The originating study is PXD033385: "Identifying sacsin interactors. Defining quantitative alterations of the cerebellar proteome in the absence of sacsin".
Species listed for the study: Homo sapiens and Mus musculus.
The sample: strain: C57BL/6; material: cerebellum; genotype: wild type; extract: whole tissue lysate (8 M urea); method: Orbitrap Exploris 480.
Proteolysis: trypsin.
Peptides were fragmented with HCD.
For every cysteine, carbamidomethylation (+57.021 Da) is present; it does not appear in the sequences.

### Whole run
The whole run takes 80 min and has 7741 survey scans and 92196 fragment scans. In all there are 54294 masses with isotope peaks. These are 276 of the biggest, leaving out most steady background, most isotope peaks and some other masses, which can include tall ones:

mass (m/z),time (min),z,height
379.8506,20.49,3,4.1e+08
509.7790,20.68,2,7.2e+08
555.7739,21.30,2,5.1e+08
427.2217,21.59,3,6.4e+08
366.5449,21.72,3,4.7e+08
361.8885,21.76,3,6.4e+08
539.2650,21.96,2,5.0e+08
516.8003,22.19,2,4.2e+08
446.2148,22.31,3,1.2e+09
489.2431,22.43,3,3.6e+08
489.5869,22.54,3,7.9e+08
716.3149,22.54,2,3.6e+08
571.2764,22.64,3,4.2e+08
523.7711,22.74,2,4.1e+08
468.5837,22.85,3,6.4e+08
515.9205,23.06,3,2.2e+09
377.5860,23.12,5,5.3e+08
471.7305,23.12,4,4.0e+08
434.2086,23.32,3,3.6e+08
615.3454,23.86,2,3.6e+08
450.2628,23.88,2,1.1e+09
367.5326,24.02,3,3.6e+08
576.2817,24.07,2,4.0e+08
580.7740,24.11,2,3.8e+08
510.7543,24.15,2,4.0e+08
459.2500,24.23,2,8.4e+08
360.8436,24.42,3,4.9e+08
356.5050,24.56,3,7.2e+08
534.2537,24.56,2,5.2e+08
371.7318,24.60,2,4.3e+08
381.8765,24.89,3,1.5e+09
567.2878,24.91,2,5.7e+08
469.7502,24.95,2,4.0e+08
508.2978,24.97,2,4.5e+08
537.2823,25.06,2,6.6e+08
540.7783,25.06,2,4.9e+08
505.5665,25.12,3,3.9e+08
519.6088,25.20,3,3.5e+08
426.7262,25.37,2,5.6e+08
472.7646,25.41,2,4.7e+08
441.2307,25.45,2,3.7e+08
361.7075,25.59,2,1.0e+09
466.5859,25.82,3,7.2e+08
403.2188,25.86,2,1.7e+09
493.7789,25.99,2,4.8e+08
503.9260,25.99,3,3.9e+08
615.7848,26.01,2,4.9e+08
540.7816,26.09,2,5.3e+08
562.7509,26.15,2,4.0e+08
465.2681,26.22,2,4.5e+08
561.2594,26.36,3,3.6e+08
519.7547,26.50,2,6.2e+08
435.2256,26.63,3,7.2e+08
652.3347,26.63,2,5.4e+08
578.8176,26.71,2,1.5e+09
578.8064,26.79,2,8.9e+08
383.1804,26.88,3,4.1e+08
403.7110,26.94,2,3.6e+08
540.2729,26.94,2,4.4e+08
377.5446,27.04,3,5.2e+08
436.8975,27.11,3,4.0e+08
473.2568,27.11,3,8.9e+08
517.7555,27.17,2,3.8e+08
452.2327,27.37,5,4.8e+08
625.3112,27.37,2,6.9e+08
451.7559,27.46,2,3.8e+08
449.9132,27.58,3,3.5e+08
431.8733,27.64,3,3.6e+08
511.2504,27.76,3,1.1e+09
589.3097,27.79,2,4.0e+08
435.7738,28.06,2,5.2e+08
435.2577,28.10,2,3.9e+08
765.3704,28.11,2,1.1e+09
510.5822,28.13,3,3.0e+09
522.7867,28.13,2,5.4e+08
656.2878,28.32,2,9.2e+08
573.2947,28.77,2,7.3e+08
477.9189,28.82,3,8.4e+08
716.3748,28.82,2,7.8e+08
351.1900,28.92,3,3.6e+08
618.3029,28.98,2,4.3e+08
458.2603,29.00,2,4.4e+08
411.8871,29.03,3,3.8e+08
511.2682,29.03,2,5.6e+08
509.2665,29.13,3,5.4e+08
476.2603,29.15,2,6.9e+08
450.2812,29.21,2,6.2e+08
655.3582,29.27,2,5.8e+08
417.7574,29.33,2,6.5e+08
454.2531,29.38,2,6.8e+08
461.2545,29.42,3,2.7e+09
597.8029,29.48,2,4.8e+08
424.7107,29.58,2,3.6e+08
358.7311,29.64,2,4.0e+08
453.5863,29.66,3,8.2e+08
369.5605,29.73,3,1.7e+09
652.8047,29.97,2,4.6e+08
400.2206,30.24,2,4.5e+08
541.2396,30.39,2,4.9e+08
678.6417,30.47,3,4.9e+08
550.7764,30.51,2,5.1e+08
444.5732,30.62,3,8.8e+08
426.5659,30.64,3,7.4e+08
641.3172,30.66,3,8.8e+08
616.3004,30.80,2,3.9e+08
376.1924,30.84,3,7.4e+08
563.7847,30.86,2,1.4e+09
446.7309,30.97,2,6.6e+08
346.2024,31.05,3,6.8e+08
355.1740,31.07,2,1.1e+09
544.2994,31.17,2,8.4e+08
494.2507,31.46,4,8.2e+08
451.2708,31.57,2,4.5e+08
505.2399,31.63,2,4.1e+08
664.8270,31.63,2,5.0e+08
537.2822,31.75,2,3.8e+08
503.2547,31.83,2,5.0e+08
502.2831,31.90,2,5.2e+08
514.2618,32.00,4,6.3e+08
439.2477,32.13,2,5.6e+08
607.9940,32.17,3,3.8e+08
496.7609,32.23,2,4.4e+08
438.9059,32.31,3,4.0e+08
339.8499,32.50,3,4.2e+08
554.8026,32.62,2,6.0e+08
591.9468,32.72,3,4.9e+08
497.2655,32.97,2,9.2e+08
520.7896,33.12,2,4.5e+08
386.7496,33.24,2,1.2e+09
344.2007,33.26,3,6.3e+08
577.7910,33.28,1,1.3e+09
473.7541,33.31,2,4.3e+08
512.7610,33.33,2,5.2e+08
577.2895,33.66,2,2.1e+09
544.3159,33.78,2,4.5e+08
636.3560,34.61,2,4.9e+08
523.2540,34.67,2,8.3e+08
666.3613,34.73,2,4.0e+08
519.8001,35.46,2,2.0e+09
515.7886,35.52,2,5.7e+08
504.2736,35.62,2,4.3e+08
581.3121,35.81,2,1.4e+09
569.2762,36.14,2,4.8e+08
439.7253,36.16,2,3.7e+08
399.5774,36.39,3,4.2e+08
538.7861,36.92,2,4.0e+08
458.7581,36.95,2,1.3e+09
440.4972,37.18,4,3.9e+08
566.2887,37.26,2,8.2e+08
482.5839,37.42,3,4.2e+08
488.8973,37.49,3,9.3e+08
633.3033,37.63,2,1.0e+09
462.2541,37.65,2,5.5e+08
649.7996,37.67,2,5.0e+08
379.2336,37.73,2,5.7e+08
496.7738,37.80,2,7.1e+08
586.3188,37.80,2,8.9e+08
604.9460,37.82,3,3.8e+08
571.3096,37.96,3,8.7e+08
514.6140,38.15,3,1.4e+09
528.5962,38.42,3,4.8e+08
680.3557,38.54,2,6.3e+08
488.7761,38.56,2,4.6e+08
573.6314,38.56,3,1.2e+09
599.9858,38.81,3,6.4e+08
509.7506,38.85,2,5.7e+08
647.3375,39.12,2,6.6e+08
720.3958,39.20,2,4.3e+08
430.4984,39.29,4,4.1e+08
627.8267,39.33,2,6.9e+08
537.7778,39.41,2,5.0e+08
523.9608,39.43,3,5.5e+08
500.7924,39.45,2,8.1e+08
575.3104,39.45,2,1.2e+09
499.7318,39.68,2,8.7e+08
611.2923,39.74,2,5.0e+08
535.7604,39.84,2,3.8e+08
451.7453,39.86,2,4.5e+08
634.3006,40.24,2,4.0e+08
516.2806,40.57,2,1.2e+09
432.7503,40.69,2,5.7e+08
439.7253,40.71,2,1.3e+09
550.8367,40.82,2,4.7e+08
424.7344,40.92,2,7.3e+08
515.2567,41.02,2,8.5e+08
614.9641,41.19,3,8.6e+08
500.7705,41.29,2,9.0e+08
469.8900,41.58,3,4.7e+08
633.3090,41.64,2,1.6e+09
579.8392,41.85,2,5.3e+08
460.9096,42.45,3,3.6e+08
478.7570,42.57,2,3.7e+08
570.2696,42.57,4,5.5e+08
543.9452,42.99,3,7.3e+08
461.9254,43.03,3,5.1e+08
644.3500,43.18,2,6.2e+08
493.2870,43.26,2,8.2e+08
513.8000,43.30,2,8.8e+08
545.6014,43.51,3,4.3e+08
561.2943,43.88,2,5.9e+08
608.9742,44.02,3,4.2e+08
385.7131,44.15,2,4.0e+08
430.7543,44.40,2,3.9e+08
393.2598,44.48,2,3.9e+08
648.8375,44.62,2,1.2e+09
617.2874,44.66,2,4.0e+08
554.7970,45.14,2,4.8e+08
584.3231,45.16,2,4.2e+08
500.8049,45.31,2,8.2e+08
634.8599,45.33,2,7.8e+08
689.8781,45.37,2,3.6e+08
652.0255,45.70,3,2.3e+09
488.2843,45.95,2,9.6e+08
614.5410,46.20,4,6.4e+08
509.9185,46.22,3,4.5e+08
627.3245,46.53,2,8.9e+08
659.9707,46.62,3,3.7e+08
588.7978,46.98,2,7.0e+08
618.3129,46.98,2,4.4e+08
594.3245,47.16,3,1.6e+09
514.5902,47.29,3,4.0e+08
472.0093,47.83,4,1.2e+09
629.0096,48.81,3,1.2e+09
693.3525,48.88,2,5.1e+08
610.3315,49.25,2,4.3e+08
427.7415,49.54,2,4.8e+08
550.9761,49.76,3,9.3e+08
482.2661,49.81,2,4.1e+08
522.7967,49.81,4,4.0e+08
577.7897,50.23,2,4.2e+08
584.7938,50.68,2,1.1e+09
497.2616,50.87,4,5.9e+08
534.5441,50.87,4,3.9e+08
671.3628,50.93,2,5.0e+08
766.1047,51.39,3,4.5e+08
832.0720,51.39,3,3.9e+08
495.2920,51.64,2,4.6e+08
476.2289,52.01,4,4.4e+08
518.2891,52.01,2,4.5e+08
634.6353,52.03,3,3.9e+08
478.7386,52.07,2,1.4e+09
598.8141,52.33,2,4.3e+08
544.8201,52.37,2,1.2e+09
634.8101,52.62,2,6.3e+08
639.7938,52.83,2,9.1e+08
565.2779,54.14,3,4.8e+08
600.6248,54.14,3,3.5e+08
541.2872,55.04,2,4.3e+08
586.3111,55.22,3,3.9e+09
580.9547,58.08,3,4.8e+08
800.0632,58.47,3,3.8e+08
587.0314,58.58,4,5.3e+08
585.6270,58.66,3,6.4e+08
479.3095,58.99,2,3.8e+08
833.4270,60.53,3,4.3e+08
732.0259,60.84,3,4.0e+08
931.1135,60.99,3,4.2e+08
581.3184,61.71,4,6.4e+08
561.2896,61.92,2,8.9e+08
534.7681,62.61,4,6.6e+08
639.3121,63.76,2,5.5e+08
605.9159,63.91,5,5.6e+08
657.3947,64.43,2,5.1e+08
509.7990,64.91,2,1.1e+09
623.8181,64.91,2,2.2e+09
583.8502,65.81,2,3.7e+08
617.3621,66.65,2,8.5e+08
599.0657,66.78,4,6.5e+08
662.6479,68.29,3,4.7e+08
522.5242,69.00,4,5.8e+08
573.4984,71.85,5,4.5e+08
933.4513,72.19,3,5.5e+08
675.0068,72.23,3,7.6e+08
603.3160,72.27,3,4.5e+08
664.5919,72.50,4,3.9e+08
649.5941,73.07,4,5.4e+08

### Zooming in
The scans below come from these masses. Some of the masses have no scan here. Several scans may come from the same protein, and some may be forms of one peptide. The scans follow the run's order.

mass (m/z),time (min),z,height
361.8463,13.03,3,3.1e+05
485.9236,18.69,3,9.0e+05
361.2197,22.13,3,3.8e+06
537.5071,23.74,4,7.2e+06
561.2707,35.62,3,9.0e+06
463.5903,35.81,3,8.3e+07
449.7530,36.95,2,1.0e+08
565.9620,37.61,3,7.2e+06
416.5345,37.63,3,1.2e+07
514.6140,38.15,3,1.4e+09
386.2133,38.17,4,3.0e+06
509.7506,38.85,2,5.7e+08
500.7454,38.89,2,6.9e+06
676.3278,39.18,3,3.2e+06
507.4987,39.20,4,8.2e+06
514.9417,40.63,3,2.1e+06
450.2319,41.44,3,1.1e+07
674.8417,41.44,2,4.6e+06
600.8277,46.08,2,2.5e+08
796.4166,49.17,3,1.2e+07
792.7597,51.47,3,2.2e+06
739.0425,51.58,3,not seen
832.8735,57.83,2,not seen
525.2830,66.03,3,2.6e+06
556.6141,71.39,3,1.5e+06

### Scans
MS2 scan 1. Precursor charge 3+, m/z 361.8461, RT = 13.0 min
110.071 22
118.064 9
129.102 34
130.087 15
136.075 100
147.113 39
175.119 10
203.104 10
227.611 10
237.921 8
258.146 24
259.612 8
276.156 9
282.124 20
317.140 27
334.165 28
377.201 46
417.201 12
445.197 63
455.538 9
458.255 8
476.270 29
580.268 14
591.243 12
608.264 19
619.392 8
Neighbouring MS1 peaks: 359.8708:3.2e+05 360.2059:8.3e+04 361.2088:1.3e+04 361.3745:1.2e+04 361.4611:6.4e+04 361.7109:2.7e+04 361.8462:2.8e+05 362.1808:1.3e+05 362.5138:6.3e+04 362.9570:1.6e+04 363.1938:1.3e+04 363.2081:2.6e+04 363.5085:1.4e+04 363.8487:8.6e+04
Rank 1: RCQYVTEK
Match confidence: 99%
What each peak is: 136.075 -> Y immonium, 445.197 -> b3, 377.201 -> y3, 147.113 -> y1, 129.102 -> y1-H2O, 476.270 -> y4, 317.140 -> b2, 258.146 -> y2-H2O, 608.264 -> b4, 130.087 -> y1-NH3, 580.268 -> a4, 417.201 -> a3, 591.243 -> b4-NH3, 276.156 -> y2, 458.255 -> y4-H2O

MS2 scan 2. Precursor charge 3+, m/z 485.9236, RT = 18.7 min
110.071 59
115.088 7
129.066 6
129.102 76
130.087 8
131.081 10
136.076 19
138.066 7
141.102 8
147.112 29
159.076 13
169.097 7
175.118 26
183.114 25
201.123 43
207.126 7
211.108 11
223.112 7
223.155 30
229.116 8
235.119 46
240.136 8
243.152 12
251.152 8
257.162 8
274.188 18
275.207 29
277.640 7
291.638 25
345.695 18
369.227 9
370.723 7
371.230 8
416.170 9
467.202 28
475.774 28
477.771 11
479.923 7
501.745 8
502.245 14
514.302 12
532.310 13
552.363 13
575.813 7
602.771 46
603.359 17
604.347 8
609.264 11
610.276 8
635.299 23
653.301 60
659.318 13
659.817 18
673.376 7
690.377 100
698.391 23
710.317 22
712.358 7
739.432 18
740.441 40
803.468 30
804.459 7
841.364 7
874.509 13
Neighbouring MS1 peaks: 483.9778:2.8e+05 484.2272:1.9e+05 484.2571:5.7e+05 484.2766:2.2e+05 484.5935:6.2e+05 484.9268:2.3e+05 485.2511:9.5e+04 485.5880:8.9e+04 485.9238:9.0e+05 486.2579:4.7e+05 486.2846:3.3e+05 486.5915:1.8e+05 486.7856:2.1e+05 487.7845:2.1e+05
Rank 1: PHSYPALSAEQKK
Match confidence: 98%
What each peak is: 690.377 -> y6, 129.102 -> y1-H2O, 653.301 -> b6, 110.071 -> H immonium, 235.119 -> b2, 201.123 -> internal-LS, 803.468 -> y7, 147.112 -> y1, 275.207 -> y2, 467.202 -> b4-H2O, 291.638 -> b5++, 183.114 -> internal-LS-H2O, 635.299 -> b6-H2O, 136.076 -> Y immonium, 345.695 -> y6++, 159.076 -> internal-SA, 874.509 -> y8, 532.310 -> y4, 514.302 -> y4-H2O, 477.771 -> y9-NH3++, 131.081 -> internal-SA-CO, 257.162 -> internal-QK, 141.102 -> internal-PA-CO, 130.087 -> y1-NH3, 169.097 -> internal-PA, 207.126 -> a2, 479.923 -> prec-H2O+++

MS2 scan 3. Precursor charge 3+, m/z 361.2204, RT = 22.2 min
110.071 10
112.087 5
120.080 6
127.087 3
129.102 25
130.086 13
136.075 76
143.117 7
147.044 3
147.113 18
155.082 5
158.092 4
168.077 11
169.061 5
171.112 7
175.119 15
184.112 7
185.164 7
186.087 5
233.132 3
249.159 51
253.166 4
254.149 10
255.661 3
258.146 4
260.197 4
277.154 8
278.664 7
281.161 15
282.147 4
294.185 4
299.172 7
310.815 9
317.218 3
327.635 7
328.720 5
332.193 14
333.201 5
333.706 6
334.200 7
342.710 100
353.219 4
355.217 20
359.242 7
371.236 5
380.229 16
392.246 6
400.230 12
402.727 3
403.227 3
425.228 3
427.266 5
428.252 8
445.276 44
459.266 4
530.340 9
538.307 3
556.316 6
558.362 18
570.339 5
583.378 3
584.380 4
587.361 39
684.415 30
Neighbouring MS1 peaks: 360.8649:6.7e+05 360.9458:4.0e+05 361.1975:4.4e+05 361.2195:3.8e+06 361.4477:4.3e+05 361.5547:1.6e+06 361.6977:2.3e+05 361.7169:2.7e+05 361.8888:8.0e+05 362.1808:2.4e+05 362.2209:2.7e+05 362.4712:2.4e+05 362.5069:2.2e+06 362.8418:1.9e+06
Rank 1: QGIVPGNRLK
Match confidence: 99%
What each peak is: 342.710 -> y6++, 587.361 -> y5, 684.415 -> y6, 129.102 -> y1-H2O, 355.217 -> prec-H2O+++, 147.113 -> y1, 380.229 -> b4-H2O, 281.161 -> b3-H2O, 130.086 -> y1-NH3, 168.077 -> b2-H2O, 254.149 -> internal-VPG, 530.340 -> y4, 299.172 -> b3, 143.117 -> internal-GI-CO, 171.112 -> internal-GI, 334.200 -> y6-NH3++, 392.246 -> y7++, 570.339 -> y5-NH3, 169.061 -> b2-NH3, 186.087 -> b2, 155.082 -> internal-PG, 112.087 -> R-NH3 immonium, 294.185 -> y5++, 282.147 -> b3-NH3, 459.266 -> b9-H2O++, 260.197 -> y2, 158.092 -> a2, 127.087 -> internal-PG-CO, 403.227 -> b8-H2O++ iso1, 402.727 -> b8-H2O++, 538.307 -> internal-PGNRL, 425.228 -> internal-PGNR

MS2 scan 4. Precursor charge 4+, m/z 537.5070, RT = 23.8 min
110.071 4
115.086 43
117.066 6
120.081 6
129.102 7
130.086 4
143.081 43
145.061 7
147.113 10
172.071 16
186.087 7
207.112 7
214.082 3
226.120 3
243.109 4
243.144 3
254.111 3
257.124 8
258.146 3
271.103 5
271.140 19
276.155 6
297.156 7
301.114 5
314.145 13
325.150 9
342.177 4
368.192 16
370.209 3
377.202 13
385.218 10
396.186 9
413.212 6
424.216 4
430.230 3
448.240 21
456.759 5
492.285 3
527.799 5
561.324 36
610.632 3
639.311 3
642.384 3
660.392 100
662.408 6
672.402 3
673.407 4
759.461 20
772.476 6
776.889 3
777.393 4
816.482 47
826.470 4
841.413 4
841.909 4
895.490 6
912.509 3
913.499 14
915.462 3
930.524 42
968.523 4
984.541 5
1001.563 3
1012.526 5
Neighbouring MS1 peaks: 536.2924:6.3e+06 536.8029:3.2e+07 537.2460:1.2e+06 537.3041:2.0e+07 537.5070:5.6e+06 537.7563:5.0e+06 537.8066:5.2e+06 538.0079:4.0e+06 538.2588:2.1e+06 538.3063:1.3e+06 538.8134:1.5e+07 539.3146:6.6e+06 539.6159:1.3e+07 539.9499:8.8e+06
Rank 1: SGSSFETQHHHLLHCLEK
Match confidence: 90%
What each peak is: 448.240 -> y7-NH3++, 147.113 -> y1, 145.061 -> b2, 129.102 -> y1-H2O, 117.066 -> a2, 276.155 -> y2, 120.081 -> F immonium, 301.114 -> b4-H2O, 130.086 -> y1-NH3, 841.909 -> y13++ iso1, 110.071 -> H immonium, 777.393 -> y12++ iso1, 841.413 -> y13++, 776.889 -> y12++, 639.311 -> y15+++, 258.146 -> y2-H2O, 214.082 -> b3-H2O
Looks chimeric with: AANGVVLATEK (2+, m/z 536.80): 143.081 -> b2, 257.124 -> b3, 314.145 -> b4, 377.202 -> y3, 413.212 -> b5, 561.324 -> y5, 660.392 -> y6, 759.461 -> y7, 816.482 -> y8, 930.524 -> y9, 1001.563 -> y10

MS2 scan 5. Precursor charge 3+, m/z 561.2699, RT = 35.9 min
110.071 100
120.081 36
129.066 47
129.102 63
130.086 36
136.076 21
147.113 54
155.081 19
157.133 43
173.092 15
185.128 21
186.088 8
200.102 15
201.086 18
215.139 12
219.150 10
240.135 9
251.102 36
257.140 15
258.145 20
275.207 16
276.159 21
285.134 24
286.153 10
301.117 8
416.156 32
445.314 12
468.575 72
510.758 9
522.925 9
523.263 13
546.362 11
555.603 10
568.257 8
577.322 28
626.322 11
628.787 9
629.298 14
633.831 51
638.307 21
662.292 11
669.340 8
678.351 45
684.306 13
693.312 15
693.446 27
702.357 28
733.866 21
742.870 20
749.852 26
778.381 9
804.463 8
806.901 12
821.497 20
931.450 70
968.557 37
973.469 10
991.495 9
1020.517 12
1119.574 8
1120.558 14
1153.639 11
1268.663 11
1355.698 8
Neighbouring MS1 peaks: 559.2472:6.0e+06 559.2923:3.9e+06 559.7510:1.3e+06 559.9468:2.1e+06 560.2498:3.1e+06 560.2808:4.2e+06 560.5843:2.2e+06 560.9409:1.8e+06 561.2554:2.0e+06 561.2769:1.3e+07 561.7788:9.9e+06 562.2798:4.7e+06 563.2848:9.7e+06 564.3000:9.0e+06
Rank 1: DYHFVISREQMEK
Match confidence: 99%
What each peak is: 110.071 -> H immonium, 468.575 -> y11+++, 129.102 -> y1-H2O, 147.113 -> y1, 633.831 -> y10++, 130.086 -> y1-NH3, 251.102 -> a2, 120.081 -> F immonium, 416.156 -> b3, 702.357 -> y11++, 276.159 -> y2, 638.307 -> b10++, 136.076 -> Y immonium, 258.145 -> y2-H2O, 629.298 -> b10-H2O++, 523.263 -> y12+++ iso1, 1020.517 -> y8, 662.292 -> b5, 555.603 -> prec-NH3+++, 522.925 -> y12+++, 510.758 -> y8++, 1119.574 -> y9
Looks chimeric with: AGAESDGQFQFTGIKK (3+, m/z 561.95): 129.066 -> b2, 200.102 -> b3, 275.207 -> y2, 445.314 -> y4, 546.362 -> y5, 968.557 -> y8, 1153.639 -> y10, 1268.663 -> y11, 1355.698 -> y12

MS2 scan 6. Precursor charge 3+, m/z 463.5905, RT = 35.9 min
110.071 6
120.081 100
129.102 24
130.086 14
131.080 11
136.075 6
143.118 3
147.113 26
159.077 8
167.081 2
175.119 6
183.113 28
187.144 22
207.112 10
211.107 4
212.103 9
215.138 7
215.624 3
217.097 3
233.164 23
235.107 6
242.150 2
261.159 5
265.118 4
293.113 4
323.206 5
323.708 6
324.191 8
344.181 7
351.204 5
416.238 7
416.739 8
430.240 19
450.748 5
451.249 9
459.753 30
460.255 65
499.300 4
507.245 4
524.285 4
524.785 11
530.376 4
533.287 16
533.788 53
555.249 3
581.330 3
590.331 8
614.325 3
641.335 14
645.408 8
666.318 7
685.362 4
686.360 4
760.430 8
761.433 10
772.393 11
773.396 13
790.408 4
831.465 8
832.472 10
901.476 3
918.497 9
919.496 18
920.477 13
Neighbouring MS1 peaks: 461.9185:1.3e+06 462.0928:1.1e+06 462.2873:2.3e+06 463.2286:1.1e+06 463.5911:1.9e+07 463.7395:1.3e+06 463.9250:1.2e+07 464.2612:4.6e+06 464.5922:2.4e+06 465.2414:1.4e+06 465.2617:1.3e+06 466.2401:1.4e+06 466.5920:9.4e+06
Rank 1: [-17.0265]-QVLFSADDRVKK
Match confidence: 99%
What each peak is: 120.081 -> F immonium, 459.753 -> y8++, 183.113 -> a2, 147.113 -> y1, 129.102 -> y1-H2O, 233.164 -> internal-LF-CO, 533.287 -> y9++, 130.086 -> y1-NH3, 131.080 -> internal-SA-CO, 207.112 -> internal-FS-CO, 918.497 -> y8, 645.408 -> y5, 760.430 -> y6, 831.465 -> y7, 159.077 -> internal-SA, 324.191 -> b3, 416.238 -> y7++, 235.107 -> internal-FS, 450.748 -> y8-H2O++, 323.206 -> y5++, 261.159 -> internal-LF, 211.107 -> b2, 524.285 -> y9-H2O++, 530.376 -> y4, 499.300 -> internal-DRVK, 901.476 -> y8-NH3, 217.097 -> internal-FS-H2O
Looks chimeric with: TIEYLQPNPASR (3+, m/z 463.58): 175.119 -> y1, 215.138 -> b2, 344.181 -> b3, 430.240 -> y4, 507.245 -> b4, 641.335 -> y6

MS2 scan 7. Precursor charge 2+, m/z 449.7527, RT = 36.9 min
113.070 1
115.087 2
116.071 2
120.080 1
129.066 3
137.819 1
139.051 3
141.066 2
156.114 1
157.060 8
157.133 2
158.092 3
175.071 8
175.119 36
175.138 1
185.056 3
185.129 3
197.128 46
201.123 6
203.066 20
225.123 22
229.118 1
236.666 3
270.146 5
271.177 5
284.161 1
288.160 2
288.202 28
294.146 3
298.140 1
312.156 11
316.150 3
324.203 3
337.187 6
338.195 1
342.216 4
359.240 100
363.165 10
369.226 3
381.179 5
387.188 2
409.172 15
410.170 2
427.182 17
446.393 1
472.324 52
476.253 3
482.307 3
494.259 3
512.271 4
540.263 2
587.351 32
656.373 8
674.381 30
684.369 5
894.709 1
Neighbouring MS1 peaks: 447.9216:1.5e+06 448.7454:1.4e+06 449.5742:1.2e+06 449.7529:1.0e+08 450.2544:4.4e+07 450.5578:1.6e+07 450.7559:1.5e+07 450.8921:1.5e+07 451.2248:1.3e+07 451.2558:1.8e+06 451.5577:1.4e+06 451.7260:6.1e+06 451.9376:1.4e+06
Rank 1: [-18.0106]-ELSDIALR
Match confidence: 75%
What each peak is: 359.240 -> y3, 472.324 -> y4, 197.128 -> a2, 175.119 -> y1, 587.351 -> y5, 674.381 -> y6, 288.202 -> y2, 225.123 -> b2, 203.066 -> internal-SD, 427.182 -> b4, 409.172 -> b4-H2O, 312.156 -> b3, 656.373 -> y6-H2O, 175.071 -> internal-SD-CO, 201.123 -> internal-LS, 271.177 -> y2-NH3, 342.216 -> y3-NH3, 512.271 -> a5, 294.146 -> b3-H2O, 185.129 -> internal-IA, 158.092 -> y1-NH3, 236.666 -> y4++, 185.056 -> internal-SD-H2O, 316.150 -> internal-LSD, 387.188 -> internal-SDIA, 157.133 -> internal-IA-CO, 540.263 -> b5, 229.118 -> internal-DI, 284.161 -> a3, 298.140 -> internal-LSD-H2O

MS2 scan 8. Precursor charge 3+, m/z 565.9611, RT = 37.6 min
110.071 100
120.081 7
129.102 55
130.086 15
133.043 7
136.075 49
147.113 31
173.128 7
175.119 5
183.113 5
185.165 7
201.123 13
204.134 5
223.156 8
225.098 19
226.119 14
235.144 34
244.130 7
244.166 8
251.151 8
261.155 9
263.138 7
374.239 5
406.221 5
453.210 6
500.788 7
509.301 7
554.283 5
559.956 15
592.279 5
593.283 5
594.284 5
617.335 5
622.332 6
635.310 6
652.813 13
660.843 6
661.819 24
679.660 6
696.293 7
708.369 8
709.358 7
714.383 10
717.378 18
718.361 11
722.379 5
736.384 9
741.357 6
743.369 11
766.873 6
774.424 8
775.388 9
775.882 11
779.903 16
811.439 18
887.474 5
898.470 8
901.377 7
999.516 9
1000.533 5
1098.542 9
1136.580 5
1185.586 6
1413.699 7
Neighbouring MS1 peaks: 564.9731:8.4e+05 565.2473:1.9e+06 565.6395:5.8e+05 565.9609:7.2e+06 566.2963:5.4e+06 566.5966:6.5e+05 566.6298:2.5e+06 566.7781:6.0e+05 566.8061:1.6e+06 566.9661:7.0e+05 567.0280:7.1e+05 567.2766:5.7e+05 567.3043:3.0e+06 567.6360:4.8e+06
Rank 1: VYPTVHTSPPPEMLK
Match confidence: 99%
What each peak is: 110.071 -> H immonium, 129.102 -> y1-H2O, 136.075 -> Y immonium, 235.144 -> a2, 147.113 -> y1, 717.378 -> y13++, 811.439 -> y7, 130.086 -> y1-NH3, 559.956 -> prec-H2O+++, 201.123 -> internal-TV, 775.882 -> b14++ iso1, 714.383 -> y6, 999.516 -> y9, 775.388 -> b14++, 898.470 -> y8, 708.369 -> y13-H2O++, 263.138 -> b2, 173.128 -> internal-TV-CO, 617.335 -> y5, 183.113 -> internal-TV-H2O, 406.221 -> y7++, 1136.580 -> y10

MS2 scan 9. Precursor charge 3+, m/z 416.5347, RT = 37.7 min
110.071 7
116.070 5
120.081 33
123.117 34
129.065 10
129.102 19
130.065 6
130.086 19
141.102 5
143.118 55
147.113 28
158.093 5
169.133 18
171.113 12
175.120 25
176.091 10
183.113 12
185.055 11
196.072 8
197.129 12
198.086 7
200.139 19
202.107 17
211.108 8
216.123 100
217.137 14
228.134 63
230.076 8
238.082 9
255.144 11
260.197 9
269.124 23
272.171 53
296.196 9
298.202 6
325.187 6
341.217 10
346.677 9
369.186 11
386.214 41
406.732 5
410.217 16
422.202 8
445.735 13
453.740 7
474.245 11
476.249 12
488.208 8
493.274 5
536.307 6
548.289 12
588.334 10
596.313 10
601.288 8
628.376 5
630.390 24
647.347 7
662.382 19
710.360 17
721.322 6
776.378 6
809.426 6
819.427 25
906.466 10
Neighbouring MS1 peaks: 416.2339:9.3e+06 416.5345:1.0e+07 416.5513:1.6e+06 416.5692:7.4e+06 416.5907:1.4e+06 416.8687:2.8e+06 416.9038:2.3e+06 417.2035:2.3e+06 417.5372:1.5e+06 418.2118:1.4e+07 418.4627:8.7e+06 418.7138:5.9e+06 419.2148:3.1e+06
Rank 1: DNAGAAT[-18.0106]EEFIK
Match confidence: 60%
Close rivals: DNAGAATE[-18.0106]EFIK - 25%
Localization is not certain.
What each peak is for the first candidate: 120.081 -> F immonium, 147.113 -> y1, 819.427 -> y7, 129.102 -> y1-H2O, 130.086 -> y1-NH3, 410.217 -> y7++, 445.735 -> y8++, 474.245 -> y9++, 260.197 -> y2, 230.076 -> b2, 647.347 -> y5-H2O, 536.307 -> y4

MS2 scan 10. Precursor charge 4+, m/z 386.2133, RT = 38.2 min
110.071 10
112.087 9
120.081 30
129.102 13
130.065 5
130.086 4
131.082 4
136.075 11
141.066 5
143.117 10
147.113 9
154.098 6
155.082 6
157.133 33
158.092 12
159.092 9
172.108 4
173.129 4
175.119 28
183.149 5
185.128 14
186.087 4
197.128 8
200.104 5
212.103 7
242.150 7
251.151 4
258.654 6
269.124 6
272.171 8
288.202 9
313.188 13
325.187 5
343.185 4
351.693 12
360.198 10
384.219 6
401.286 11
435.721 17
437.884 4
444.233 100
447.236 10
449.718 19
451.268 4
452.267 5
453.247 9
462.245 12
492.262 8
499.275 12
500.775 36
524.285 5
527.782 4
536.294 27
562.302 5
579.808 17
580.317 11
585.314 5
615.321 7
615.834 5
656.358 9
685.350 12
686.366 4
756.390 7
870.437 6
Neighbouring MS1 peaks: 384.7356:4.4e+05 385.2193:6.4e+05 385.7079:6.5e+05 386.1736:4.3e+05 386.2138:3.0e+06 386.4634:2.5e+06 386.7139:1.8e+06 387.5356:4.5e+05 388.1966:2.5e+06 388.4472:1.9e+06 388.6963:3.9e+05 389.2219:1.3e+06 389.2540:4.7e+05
Rank 1: ALQASALNAWRGQR
Match confidence: 99%
What each peak is: 444.233 -> y7++, 500.775 -> y8++, 157.133 -> a2, 175.119 -> y1, 536.294 -> y9++, 435.721 -> y7-NH3++, 579.808 -> y10++, 185.128 -> b2, 313.188 -> b3, 351.693 -> y5++, 158.092 -> y1-NH3, 499.275 -> y4-NH3, 685.350 -> y5-NH3, 360.198 -> y3, 159.092 -> W immonium, 112.087 -> R-NH3 immonium, 492.262 -> y8-NH3++, 242.150 -> internal-LQ, 756.390 -> y6-NH3, 870.437 -> y7-NH3, 258.654 -> y4++, 384.219 -> b4, 524.285 -> b6-H2O, 200.104 -> internal-QA, 527.782 -> y9-NH3++, 343.185 -> internal-WR, 172.108 -> internal-QA-CO, 186.087 -> internal-NA

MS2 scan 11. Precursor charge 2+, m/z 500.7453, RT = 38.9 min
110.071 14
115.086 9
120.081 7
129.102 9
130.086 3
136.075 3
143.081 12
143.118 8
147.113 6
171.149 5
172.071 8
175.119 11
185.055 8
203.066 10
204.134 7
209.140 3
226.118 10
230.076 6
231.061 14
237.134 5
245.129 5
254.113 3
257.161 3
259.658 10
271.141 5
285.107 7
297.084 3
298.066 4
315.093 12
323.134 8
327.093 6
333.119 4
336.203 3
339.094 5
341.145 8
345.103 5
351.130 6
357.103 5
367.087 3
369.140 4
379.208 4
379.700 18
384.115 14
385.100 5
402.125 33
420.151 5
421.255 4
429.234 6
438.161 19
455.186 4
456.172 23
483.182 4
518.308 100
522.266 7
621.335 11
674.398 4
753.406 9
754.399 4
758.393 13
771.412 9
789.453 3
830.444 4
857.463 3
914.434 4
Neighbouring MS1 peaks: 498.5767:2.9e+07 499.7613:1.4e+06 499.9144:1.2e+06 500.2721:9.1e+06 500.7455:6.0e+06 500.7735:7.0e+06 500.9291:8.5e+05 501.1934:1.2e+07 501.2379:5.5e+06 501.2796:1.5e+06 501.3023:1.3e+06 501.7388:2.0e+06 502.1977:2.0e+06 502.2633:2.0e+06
Rank 1: no reliable match

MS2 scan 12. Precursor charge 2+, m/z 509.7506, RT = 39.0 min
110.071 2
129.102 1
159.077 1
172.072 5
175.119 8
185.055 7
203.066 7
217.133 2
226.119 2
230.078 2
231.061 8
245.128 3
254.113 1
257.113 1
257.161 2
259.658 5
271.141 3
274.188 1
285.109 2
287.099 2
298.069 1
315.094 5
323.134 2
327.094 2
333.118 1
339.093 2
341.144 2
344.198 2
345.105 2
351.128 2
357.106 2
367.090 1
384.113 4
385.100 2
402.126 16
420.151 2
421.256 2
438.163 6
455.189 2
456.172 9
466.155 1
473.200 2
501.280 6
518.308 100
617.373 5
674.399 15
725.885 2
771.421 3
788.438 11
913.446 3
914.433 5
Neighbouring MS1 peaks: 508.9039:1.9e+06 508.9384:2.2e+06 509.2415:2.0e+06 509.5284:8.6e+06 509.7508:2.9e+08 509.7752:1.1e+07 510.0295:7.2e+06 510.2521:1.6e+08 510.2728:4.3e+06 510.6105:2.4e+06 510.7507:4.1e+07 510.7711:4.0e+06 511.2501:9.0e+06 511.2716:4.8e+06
Rank 1: DDNGVPFVR
Match confidence: 99%
What each peak is: 518.308 -> y4, 402.126 -> b4, 674.399 -> y6, 788.438 -> y7, 231.061 -> b2, 175.119 -> y1, 203.066 -> a2, 501.280 -> y4-NH3, 617.373 -> y5, 172.072 -> internal-NG, 259.658 -> y4++, 384.113 -> b4-H2O, 245.128 -> internal-PF, 271.141 -> internal-NGV, 771.421 -> y7-NH3, 230.078 -> internal-DN, 385.100 -> b4-NH3, 345.105 -> b3, 217.133 -> internal-PF-CO, 287.099 -> internal-DNG, 257.161 -> y2-NH3, 327.094 -> b3-H2O, 344.198 -> internal-VPF, 421.256 -> y3, 274.188 -> y2

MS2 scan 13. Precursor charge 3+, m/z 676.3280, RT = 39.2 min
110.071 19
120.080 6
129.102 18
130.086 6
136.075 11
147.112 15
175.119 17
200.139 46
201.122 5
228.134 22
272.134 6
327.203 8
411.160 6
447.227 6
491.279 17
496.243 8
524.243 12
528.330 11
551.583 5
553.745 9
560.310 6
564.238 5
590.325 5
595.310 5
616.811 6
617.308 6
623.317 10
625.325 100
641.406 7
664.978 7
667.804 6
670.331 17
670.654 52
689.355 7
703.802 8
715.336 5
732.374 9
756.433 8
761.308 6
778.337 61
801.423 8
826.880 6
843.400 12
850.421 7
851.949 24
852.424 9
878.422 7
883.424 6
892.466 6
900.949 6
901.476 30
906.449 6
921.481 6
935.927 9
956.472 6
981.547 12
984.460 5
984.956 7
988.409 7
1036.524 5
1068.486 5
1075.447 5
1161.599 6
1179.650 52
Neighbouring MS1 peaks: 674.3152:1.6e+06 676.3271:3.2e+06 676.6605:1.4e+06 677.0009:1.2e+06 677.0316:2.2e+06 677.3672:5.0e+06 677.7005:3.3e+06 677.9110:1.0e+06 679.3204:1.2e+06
Rank 1: RDYEVDGRDYHFVISR
Match confidence: 99%
What each peak is: 625.325 -> y10++, 778.337 -> b6, 670.654 -> prec-NH3+++, 110.071 -> H immonium, 175.119 -> y1, 670.331 -> prec-H2O+++, 136.075 -> Y immonium, 553.745 -> b9++, 935.927 -> y15++, 732.374 -> y12++, 703.802 -> b11++, 496.243 -> b8++, 878.422 -> y14++, 617.308 -> y10-NH3++ iso1, 921.481 -> y7, 272.134 -> b2, 616.811 -> y10-NH3++, 120.080 -> F immonium, 761.308 -> b6-NH3, 883.424 -> b14++, 826.880 -> b13++, 564.238 -> b4, 201.122 -> internal-IS, 1036.524 -> y8
Looks chimeric with: NLVTGDHIPTPQDLPQRK (3+, m/z 677.03): 147.112 -> y1, 228.134 -> b2, 327.203 -> b3, 641.406 -> y5, 756.433 -> y6, 981.547 -> y8, 1179.650 -> y10

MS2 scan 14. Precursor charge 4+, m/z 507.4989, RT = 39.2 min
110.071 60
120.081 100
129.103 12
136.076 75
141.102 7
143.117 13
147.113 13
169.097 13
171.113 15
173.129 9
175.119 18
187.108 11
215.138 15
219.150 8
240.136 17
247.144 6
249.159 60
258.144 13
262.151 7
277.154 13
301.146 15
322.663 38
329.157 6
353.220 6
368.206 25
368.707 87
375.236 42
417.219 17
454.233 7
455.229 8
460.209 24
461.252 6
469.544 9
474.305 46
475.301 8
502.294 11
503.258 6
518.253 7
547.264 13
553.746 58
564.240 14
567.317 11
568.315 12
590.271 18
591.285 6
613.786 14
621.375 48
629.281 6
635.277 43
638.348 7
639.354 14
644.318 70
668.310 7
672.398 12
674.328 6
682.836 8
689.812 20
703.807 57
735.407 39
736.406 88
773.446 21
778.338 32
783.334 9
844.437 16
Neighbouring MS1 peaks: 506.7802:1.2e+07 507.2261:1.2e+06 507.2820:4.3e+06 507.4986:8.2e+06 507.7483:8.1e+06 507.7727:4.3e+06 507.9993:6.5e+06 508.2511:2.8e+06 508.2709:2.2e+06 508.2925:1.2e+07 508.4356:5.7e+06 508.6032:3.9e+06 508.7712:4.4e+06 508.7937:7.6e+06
Same neutral mass as scan 13, in a different charge state and at about the same time. Shared peaks include scan 13's b4, b6, b9++, b11++ and y1.
Rank 1: RDYEVDGRDYHFVISR
Match confidence: 99%
What each peak is: 120.081 -> F immonium, 136.076 -> Y immonium, 110.071 -> H immonium, 553.746 -> b9++, 703.807 -> b11++, 621.375 -> y5, 474.305 -> y4, 635.277 -> b10++, 375.236 -> y3, 778.338 -> b6, 175.119 -> y1, 417.219 -> y10+++, 564.240 -> b4, 547.264 -> internal-YHFV, 469.544 -> b11+++, 219.150 -> internal-FV-CO, 682.836 -> y11++, 262.151 -> y2, 674.328 -> y11-NH3++, 247.144 -> internal-FV, 461.252 -> y7++, 329.157 -> internal-DGR
Looks chimeric with: YLPALGYSK (2+, m/z 506.28): 147.113 -> y1, 277.154 -> b2, 454.233 -> y4, 567.317 -> y5, 638.348 -> y6, 735.407 -> y7

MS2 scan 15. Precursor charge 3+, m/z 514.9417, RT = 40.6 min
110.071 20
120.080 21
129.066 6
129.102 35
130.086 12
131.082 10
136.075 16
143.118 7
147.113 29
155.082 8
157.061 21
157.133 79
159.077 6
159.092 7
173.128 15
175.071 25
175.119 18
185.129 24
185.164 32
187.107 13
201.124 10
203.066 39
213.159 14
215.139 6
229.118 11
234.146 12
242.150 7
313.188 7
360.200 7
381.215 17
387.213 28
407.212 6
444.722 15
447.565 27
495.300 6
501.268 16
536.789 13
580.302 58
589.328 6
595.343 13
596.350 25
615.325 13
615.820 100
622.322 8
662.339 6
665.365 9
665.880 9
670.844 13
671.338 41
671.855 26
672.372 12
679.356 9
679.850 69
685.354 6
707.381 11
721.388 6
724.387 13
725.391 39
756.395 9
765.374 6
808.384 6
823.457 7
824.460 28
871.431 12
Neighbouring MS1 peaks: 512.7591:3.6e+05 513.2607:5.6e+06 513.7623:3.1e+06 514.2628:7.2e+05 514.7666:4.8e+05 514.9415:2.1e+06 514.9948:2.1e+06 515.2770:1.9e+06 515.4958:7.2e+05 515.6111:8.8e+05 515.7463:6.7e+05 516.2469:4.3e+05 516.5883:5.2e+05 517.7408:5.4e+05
Relative to scan 10, the neutral mass is about 0.98 Da heavier. Recurring here: that scan's b2, b3, y1 and y3. Shifted by that mass, divided by the ion's charge: scan 10's y7++ to 444.722, y8++ to 501.268, y9++ to 536.789, y10++ to 580.302.
Rank 1: ALQASALN[+0.9840]AWRGQR
Match confidence: 99%
What each peak is: 615.820 -> y11++, 157.133 -> a2, 679.850 -> y12++, 580.302 -> y10++, 671.338 -> y12-NH3++, 387.213 -> y6++, 185.129 -> b2, 175.119 -> y1, 501.268 -> y8++, 444.722 -> y7++, 536.789 -> y9++, 670.844 -> y12-H2O++, 229.118 -> internal-LN[+0.9840], 201.124 -> internal-LN[+0.9840]-CO, 131.082 -> internal-AS-CO, 756.395 -> y6-NH3, 242.150 -> internal-LQ, 360.200 -> y3, 159.092 -> W immonium, 313.188 -> b3, 159.077 -> internal-AS, 685.354 -> y5-NH3

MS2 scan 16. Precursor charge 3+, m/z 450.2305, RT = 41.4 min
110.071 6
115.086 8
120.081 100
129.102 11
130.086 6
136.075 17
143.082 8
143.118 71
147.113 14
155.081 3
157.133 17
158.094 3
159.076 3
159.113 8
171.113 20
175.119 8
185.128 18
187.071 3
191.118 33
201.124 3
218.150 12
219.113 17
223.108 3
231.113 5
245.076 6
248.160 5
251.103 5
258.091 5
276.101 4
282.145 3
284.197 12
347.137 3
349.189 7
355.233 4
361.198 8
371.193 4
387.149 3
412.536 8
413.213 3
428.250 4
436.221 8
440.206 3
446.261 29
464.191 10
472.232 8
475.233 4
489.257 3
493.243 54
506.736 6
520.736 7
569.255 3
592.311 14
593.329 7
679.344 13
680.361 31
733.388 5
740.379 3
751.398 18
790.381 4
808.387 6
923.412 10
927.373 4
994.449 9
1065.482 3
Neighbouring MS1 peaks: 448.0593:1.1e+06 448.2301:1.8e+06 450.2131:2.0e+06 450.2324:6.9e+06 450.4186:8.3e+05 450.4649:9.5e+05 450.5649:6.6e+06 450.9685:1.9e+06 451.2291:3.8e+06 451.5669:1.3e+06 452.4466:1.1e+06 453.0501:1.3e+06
Rank 1: GILAADESVGSMAK
Match confidence: 99%
What each peak is: 143.118 -> a2, 493.243 -> y5, 171.113 -> b2, 147.113 -> y1, 592.311 -> y6, 679.344 -> y7, 284.197 -> b3, 218.150 -> y2, 129.102 -> y1-H2O, 923.412 -> y9, 994.449 -> y10, 436.221 -> y4, 349.189 -> y3, 130.086 -> y1-NH3, 808.387 -> y8, 258.091 -> internal-GSM-H2O, 276.101 -> internal-GSM, 371.193 -> internal-LAAD, 475.233 -> y5-H2O, 790.381 -> y8-H2O, 355.233 -> b4, 347.137 -> internal-GSMA, 1065.482 -> y11, 201.124 -> y2-NH3, 387.149 -> internal-AADE

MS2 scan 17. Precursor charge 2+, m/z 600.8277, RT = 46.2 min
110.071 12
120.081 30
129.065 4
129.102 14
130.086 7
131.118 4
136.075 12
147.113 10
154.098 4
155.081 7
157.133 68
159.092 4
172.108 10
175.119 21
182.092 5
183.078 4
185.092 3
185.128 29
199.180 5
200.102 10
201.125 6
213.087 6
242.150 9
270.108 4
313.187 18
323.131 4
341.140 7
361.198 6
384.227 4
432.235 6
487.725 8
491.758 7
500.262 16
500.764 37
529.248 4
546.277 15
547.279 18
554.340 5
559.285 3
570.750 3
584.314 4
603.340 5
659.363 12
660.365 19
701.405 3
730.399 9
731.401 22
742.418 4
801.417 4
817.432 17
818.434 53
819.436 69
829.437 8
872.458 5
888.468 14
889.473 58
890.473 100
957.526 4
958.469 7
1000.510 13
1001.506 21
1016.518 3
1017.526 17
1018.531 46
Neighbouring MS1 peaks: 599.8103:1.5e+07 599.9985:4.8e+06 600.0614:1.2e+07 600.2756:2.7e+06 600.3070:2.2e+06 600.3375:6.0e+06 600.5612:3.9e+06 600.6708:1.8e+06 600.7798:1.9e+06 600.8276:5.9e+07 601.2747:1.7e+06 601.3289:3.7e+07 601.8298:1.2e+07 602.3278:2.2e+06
Against scan 10, this peptide measures about 341.18 Da lighter. The peaks in common include scan 10's b2, b3, b4 and y1.
Rank 1: ALQASALNAWR
Match confidence: 99%
What each peak is: 157.133 -> a2, 185.128 -> b2, 175.119 -> y1, 313.187 -> b3, 817.432 -> y7, 546.277 -> y4, 888.468 -> y8, 659.363 -> y5, 730.399 -> y6, 361.198 -> y2, 432.235 -> y3, 159.092 -> W immonium, 529.248 -> y4-NH3, 384.227 -> b4, 1016.518 -> y9

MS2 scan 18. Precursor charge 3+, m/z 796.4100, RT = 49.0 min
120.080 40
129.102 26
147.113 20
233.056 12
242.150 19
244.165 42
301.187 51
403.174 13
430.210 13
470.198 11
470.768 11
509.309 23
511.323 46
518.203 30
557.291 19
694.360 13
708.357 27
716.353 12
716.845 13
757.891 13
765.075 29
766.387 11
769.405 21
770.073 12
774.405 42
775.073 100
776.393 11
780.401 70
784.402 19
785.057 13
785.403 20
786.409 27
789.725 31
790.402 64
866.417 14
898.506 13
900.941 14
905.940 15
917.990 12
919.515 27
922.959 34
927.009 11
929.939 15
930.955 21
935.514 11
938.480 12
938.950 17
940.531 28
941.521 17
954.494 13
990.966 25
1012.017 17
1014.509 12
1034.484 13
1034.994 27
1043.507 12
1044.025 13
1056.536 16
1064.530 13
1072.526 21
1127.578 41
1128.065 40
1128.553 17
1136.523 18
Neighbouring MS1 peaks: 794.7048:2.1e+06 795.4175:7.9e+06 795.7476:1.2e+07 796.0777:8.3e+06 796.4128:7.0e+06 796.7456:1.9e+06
Rank 1: unassigned

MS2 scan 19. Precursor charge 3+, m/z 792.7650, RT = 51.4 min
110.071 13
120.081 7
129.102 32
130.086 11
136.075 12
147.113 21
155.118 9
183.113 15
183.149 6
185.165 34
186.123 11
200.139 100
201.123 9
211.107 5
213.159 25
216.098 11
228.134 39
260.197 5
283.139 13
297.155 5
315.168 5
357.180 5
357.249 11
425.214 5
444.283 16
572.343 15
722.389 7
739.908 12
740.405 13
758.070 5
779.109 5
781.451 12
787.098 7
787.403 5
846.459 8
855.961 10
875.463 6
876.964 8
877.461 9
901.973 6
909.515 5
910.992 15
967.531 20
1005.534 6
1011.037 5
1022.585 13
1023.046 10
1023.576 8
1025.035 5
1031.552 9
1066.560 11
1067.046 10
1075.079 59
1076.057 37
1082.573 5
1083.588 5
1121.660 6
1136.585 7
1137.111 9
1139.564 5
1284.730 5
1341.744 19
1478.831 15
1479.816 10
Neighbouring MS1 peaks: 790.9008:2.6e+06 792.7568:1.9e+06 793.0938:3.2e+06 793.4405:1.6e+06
Rank 1: NLSQIENVHGYVLQSHISPLK
Match confidence: 90%
What each peak is: 200.139 -> a2, 1075.079 -> y19++, 228.134 -> b2, 185.165 -> internal-VL-CO, 129.102 -> y1-H2O, 213.159 -> internal-VL, 147.113 -> y1, 967.531 -> y17++, 1341.744 -> y12, 444.283 -> y4, 183.113 -> internal-LS-H2O, 910.992 -> y16++, 1478.831 -> y13, 1022.585 -> y9, 110.071 -> H immonium, 740.405 -> y13++ iso1, 781.451 -> y7, 739.908 -> y13++, 136.075 -> Y immonium, 216.098 -> internal-SQ, 357.249 -> y3, 1066.560 -> y19-NH3++, 130.086 -> y1-NH3, 1023.046 -> y18-NH3++, 1031.552 -> y18++, 201.123 -> internal-LS, 846.459 -> y15++, 787.098 -> prec-NH3+++, 901.973 -> y16-H2O++, 1121.660 -> y10, 211.107 -> b2-NH3, 315.168 -> b3, 1284.730 -> y11, 297.155 -> b3-H2O, 260.197 -> y2, 425.214 -> b4-H2O, 909.515 -> y8

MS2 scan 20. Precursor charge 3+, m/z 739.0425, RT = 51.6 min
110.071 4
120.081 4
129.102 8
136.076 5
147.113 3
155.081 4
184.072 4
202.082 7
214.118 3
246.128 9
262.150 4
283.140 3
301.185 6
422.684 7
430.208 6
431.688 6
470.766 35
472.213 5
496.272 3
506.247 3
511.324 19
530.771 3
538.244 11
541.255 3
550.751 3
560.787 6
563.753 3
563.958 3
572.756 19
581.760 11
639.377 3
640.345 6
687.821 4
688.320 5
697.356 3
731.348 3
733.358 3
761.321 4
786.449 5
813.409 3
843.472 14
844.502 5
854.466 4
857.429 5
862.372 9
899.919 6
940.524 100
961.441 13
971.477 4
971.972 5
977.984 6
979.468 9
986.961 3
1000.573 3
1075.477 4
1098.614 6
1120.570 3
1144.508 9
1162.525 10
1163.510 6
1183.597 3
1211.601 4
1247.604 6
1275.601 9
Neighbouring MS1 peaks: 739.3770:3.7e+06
Rank 1: M[+15.9949]DDQRVTVNSLPGFQPIGPK
Match confidence: 99%
What each peak is: 940.524 -> y9, 470.766 -> y9++, 572.756 -> b10-H2O++, 511.324 -> y5, 843.472 -> y8, 961.441 -> b8, 581.760 -> b10++, 538.244 -> b9++, 1162.525 -> b10, 1275.601 -> b11, 862.372 -> b7, 1144.508 -> b10-H2O, 129.102 -> y1-H2O, 202.082 -> internal-NS, 422.684 -> b7-H2O++, 1247.604 -> a11, 301.185 -> y3, 431.688 -> b7++, 430.208 -> internal-PGFQ, 640.345 -> internal-PGFQPI, 786.449 -> y7, 472.213 -> b8-H2O++, 120.081 -> F immonium, 155.081 -> internal-PG, 184.072 -> internal-NS-H2O, 761.321 -> b6, 1075.477 -> b9, 1211.601 -> b11-CH4SO, 147.113 -> y1, 733.358 -> prec-NH3+++, 639.377 -> y6, 214.118 -> internal-VN

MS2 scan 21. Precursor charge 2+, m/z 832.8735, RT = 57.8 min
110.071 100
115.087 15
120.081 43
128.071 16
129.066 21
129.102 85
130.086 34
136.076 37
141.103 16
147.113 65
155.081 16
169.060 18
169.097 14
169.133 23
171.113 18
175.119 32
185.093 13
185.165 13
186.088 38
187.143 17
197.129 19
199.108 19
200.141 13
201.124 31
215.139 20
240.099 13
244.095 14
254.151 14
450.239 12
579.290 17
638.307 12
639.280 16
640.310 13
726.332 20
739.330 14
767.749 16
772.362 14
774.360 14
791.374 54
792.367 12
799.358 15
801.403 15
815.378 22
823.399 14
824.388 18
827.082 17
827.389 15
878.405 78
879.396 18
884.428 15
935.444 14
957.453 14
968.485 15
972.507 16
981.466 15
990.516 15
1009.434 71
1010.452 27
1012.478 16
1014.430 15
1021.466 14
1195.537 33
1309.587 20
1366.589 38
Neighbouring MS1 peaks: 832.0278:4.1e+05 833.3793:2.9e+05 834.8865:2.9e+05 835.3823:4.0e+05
Rank 1: GQLGNWMSPDEFQR
Match confidence: 99%
What each peak is: 878.405 -> y7, 1009.434 -> y8, 791.374 -> y6, 120.081 -> F immonium, 1366.589 -> y11, 186.088 -> b2, 1195.537 -> y9, 175.119 -> y1, 1309.587 -> y10, 169.060 -> b2-NH3, 579.290 -> y4, 639.280 -> b6-NH3, 638.307 -> b6-H2O, 450.239 -> y3

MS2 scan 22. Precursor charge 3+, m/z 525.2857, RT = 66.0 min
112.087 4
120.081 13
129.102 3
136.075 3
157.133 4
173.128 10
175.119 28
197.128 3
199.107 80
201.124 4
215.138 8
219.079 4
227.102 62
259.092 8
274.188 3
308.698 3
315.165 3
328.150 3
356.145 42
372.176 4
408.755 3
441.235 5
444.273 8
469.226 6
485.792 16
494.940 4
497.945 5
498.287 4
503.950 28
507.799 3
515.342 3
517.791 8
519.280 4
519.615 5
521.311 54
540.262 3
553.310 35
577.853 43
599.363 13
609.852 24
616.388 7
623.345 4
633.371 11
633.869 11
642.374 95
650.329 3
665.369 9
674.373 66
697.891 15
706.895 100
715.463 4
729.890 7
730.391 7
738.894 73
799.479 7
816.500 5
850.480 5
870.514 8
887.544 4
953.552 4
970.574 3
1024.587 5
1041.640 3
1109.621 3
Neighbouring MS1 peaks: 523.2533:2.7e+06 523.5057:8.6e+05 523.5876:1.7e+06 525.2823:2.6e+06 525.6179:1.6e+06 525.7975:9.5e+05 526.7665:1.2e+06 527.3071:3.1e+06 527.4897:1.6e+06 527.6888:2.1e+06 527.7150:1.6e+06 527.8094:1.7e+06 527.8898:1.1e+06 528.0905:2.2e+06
Rank 1: PEEIAM[+15.9949]ATVTALRR
Match confidence: 99%
What each peak is: 706.895 -> y13-CH4SO++, 642.374 -> y12-CH4SO++, 199.107 -> a2, 738.894 -> y13++, 674.373 -> y12++, 227.102 -> b2, 521.311 -> y10-CH4SO++, 577.853 -> y11-CH4SO++, 356.145 -> b3, 553.310 -> y10++, 503.950 -> prec-CH4SO+++, 175.119 -> y1, 609.852 -> y11++, 485.792 -> y9-CH4SO++, 599.363 -> y5-NH3, 173.128 -> internal-TV-CO, 665.369 -> y12-H2O++, 259.092 -> internal-EE, 444.273 -> y8++, 517.791 -> y9++, 870.514 -> y8-NH3, 730.391 -> y13-H2O++ iso1, 799.479 -> y7-NH3, 729.890 -> y13-H2O++, 616.388 -> y5, 469.226 -> b4, 441.235 -> a4, 519.615 -> prec-H2O+++ iso1, 816.500 -> y7, 519.280 -> prec-H2O+++, 887.544 -> y8, 201.124 -> internal-TV, 715.463 -> y6, 112.087 -> R-NH3 immonium, 372.176 -> internal-EEI, 219.079 -> internal-AM[+15.9949], 970.574 -> y9-CH4SO, 328.150 -> a3, 408.755 -> y7++, 515.342 -> y4, 540.262 -> b5, 308.698 -> y5++

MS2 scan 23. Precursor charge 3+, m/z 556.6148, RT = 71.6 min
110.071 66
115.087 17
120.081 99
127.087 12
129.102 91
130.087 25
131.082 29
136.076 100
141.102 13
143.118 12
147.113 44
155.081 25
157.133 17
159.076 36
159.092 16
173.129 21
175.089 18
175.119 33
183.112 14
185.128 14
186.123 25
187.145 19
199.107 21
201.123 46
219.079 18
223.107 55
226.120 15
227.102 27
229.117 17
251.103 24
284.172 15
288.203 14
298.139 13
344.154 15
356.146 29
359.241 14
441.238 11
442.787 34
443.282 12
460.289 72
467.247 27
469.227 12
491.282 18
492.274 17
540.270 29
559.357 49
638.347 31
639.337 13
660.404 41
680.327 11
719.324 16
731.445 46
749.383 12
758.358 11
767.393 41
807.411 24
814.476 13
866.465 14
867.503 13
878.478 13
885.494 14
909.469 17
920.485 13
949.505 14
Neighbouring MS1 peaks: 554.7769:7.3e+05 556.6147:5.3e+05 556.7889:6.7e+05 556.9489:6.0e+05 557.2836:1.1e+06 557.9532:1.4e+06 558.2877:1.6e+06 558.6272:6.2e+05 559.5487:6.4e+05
Rank 1: YSPEEIAM[+15.9949]ATVTALR
Match confidence: 99%
What each peak is: 136.076 -> Y immonium, 460.289 -> y4, 223.107 -> a2, 559.357 -> y5, 731.445 -> y7, 660.404 -> y6, 175.119 -> y1, 540.270 -> internal-PEEIA, 356.146 -> internal-PEE, 251.103 -> b2, 719.324 -> b6, 949.505 -> y9, 288.203 -> y2, 359.241 -> y3, 878.478 -> y8, 814.476 -> y8-CH4SO, 469.227 -> internal-PEEI

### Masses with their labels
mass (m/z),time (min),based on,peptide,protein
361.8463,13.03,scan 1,RCQYVTEK,Aldoc (or a close relative)
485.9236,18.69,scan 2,PHSYPALSAEQKK,Aldoc
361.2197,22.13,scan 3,QGIVPGNRLK,Bcar1
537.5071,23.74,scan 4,SGSSFETQHHHLLHCLEK,Kcnd2
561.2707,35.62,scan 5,DYHFVISREQMEK,Dlg2
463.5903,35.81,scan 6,[-17.0265]-QVLFSADDRVKK,Aldoc
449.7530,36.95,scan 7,[-18.0106]-ELSDIALR (uncertain),"Aldoc, if the peptide is right"
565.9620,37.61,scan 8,VYPTVHTSPPPEMLK,Cacna1g
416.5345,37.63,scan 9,DNAGAAT[-18.0106]EEFIK (site uncertain),Aldoc
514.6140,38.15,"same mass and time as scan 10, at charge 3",ALQASALNAWRGQR,Aldoc
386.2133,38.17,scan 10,ALQASALNAWRGQR,Aldoc
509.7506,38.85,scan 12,DDNGVPFVR,Aldoc
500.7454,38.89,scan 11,not assigned,-
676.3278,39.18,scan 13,RDYEVDGRDYHFVISR,Dlg2
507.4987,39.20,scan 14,RDYEVDGRDYHFVISR,Dlg2
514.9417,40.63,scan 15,ALQASALN[+0.9840]AWRGQR,Aldoc
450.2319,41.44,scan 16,GILAADESVGSMAK,Aldoc
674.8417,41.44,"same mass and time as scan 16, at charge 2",GILAADESVGSMAK,Aldoc
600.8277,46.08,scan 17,ALQASALNAWR,Aldoc
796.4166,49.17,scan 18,not assigned,-
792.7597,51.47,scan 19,NLSQIENVHGYVLQSHISPLK,Dlg2
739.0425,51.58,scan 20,M[+15.9949]DDQRVTVNSLPGFQPIGPK,Pcp2
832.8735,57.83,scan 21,GQLGNWMSPDEFQR,Pck2
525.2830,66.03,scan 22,PEEIAM[+15.9949]ATVTALRR,Aldoc
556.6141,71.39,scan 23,YSPEEIAM[+15.9949]ATVTALR,Aldoc

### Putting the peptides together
- Scans 1, 2, 6, 9, 10, 12, 15, 16, 17, 22 and 23: 10 peptides of Fructose-bisphosphate aldolase C (Aldoc, P05063). These scans cover residues 2-14, 29-42, 61-72, 88-96, 201-208, 244-259 and 305-330 of its 363 residues. 1 of the peptides could also come from a close relative. Scan 7 may belong here too.
- Scans 5, 13, 14 and 19: 3 peptides of Disks large homolog 2 (Dlg2, Q91XM9). These scans cover residues 48-68 and 699-719 of its 852 residues.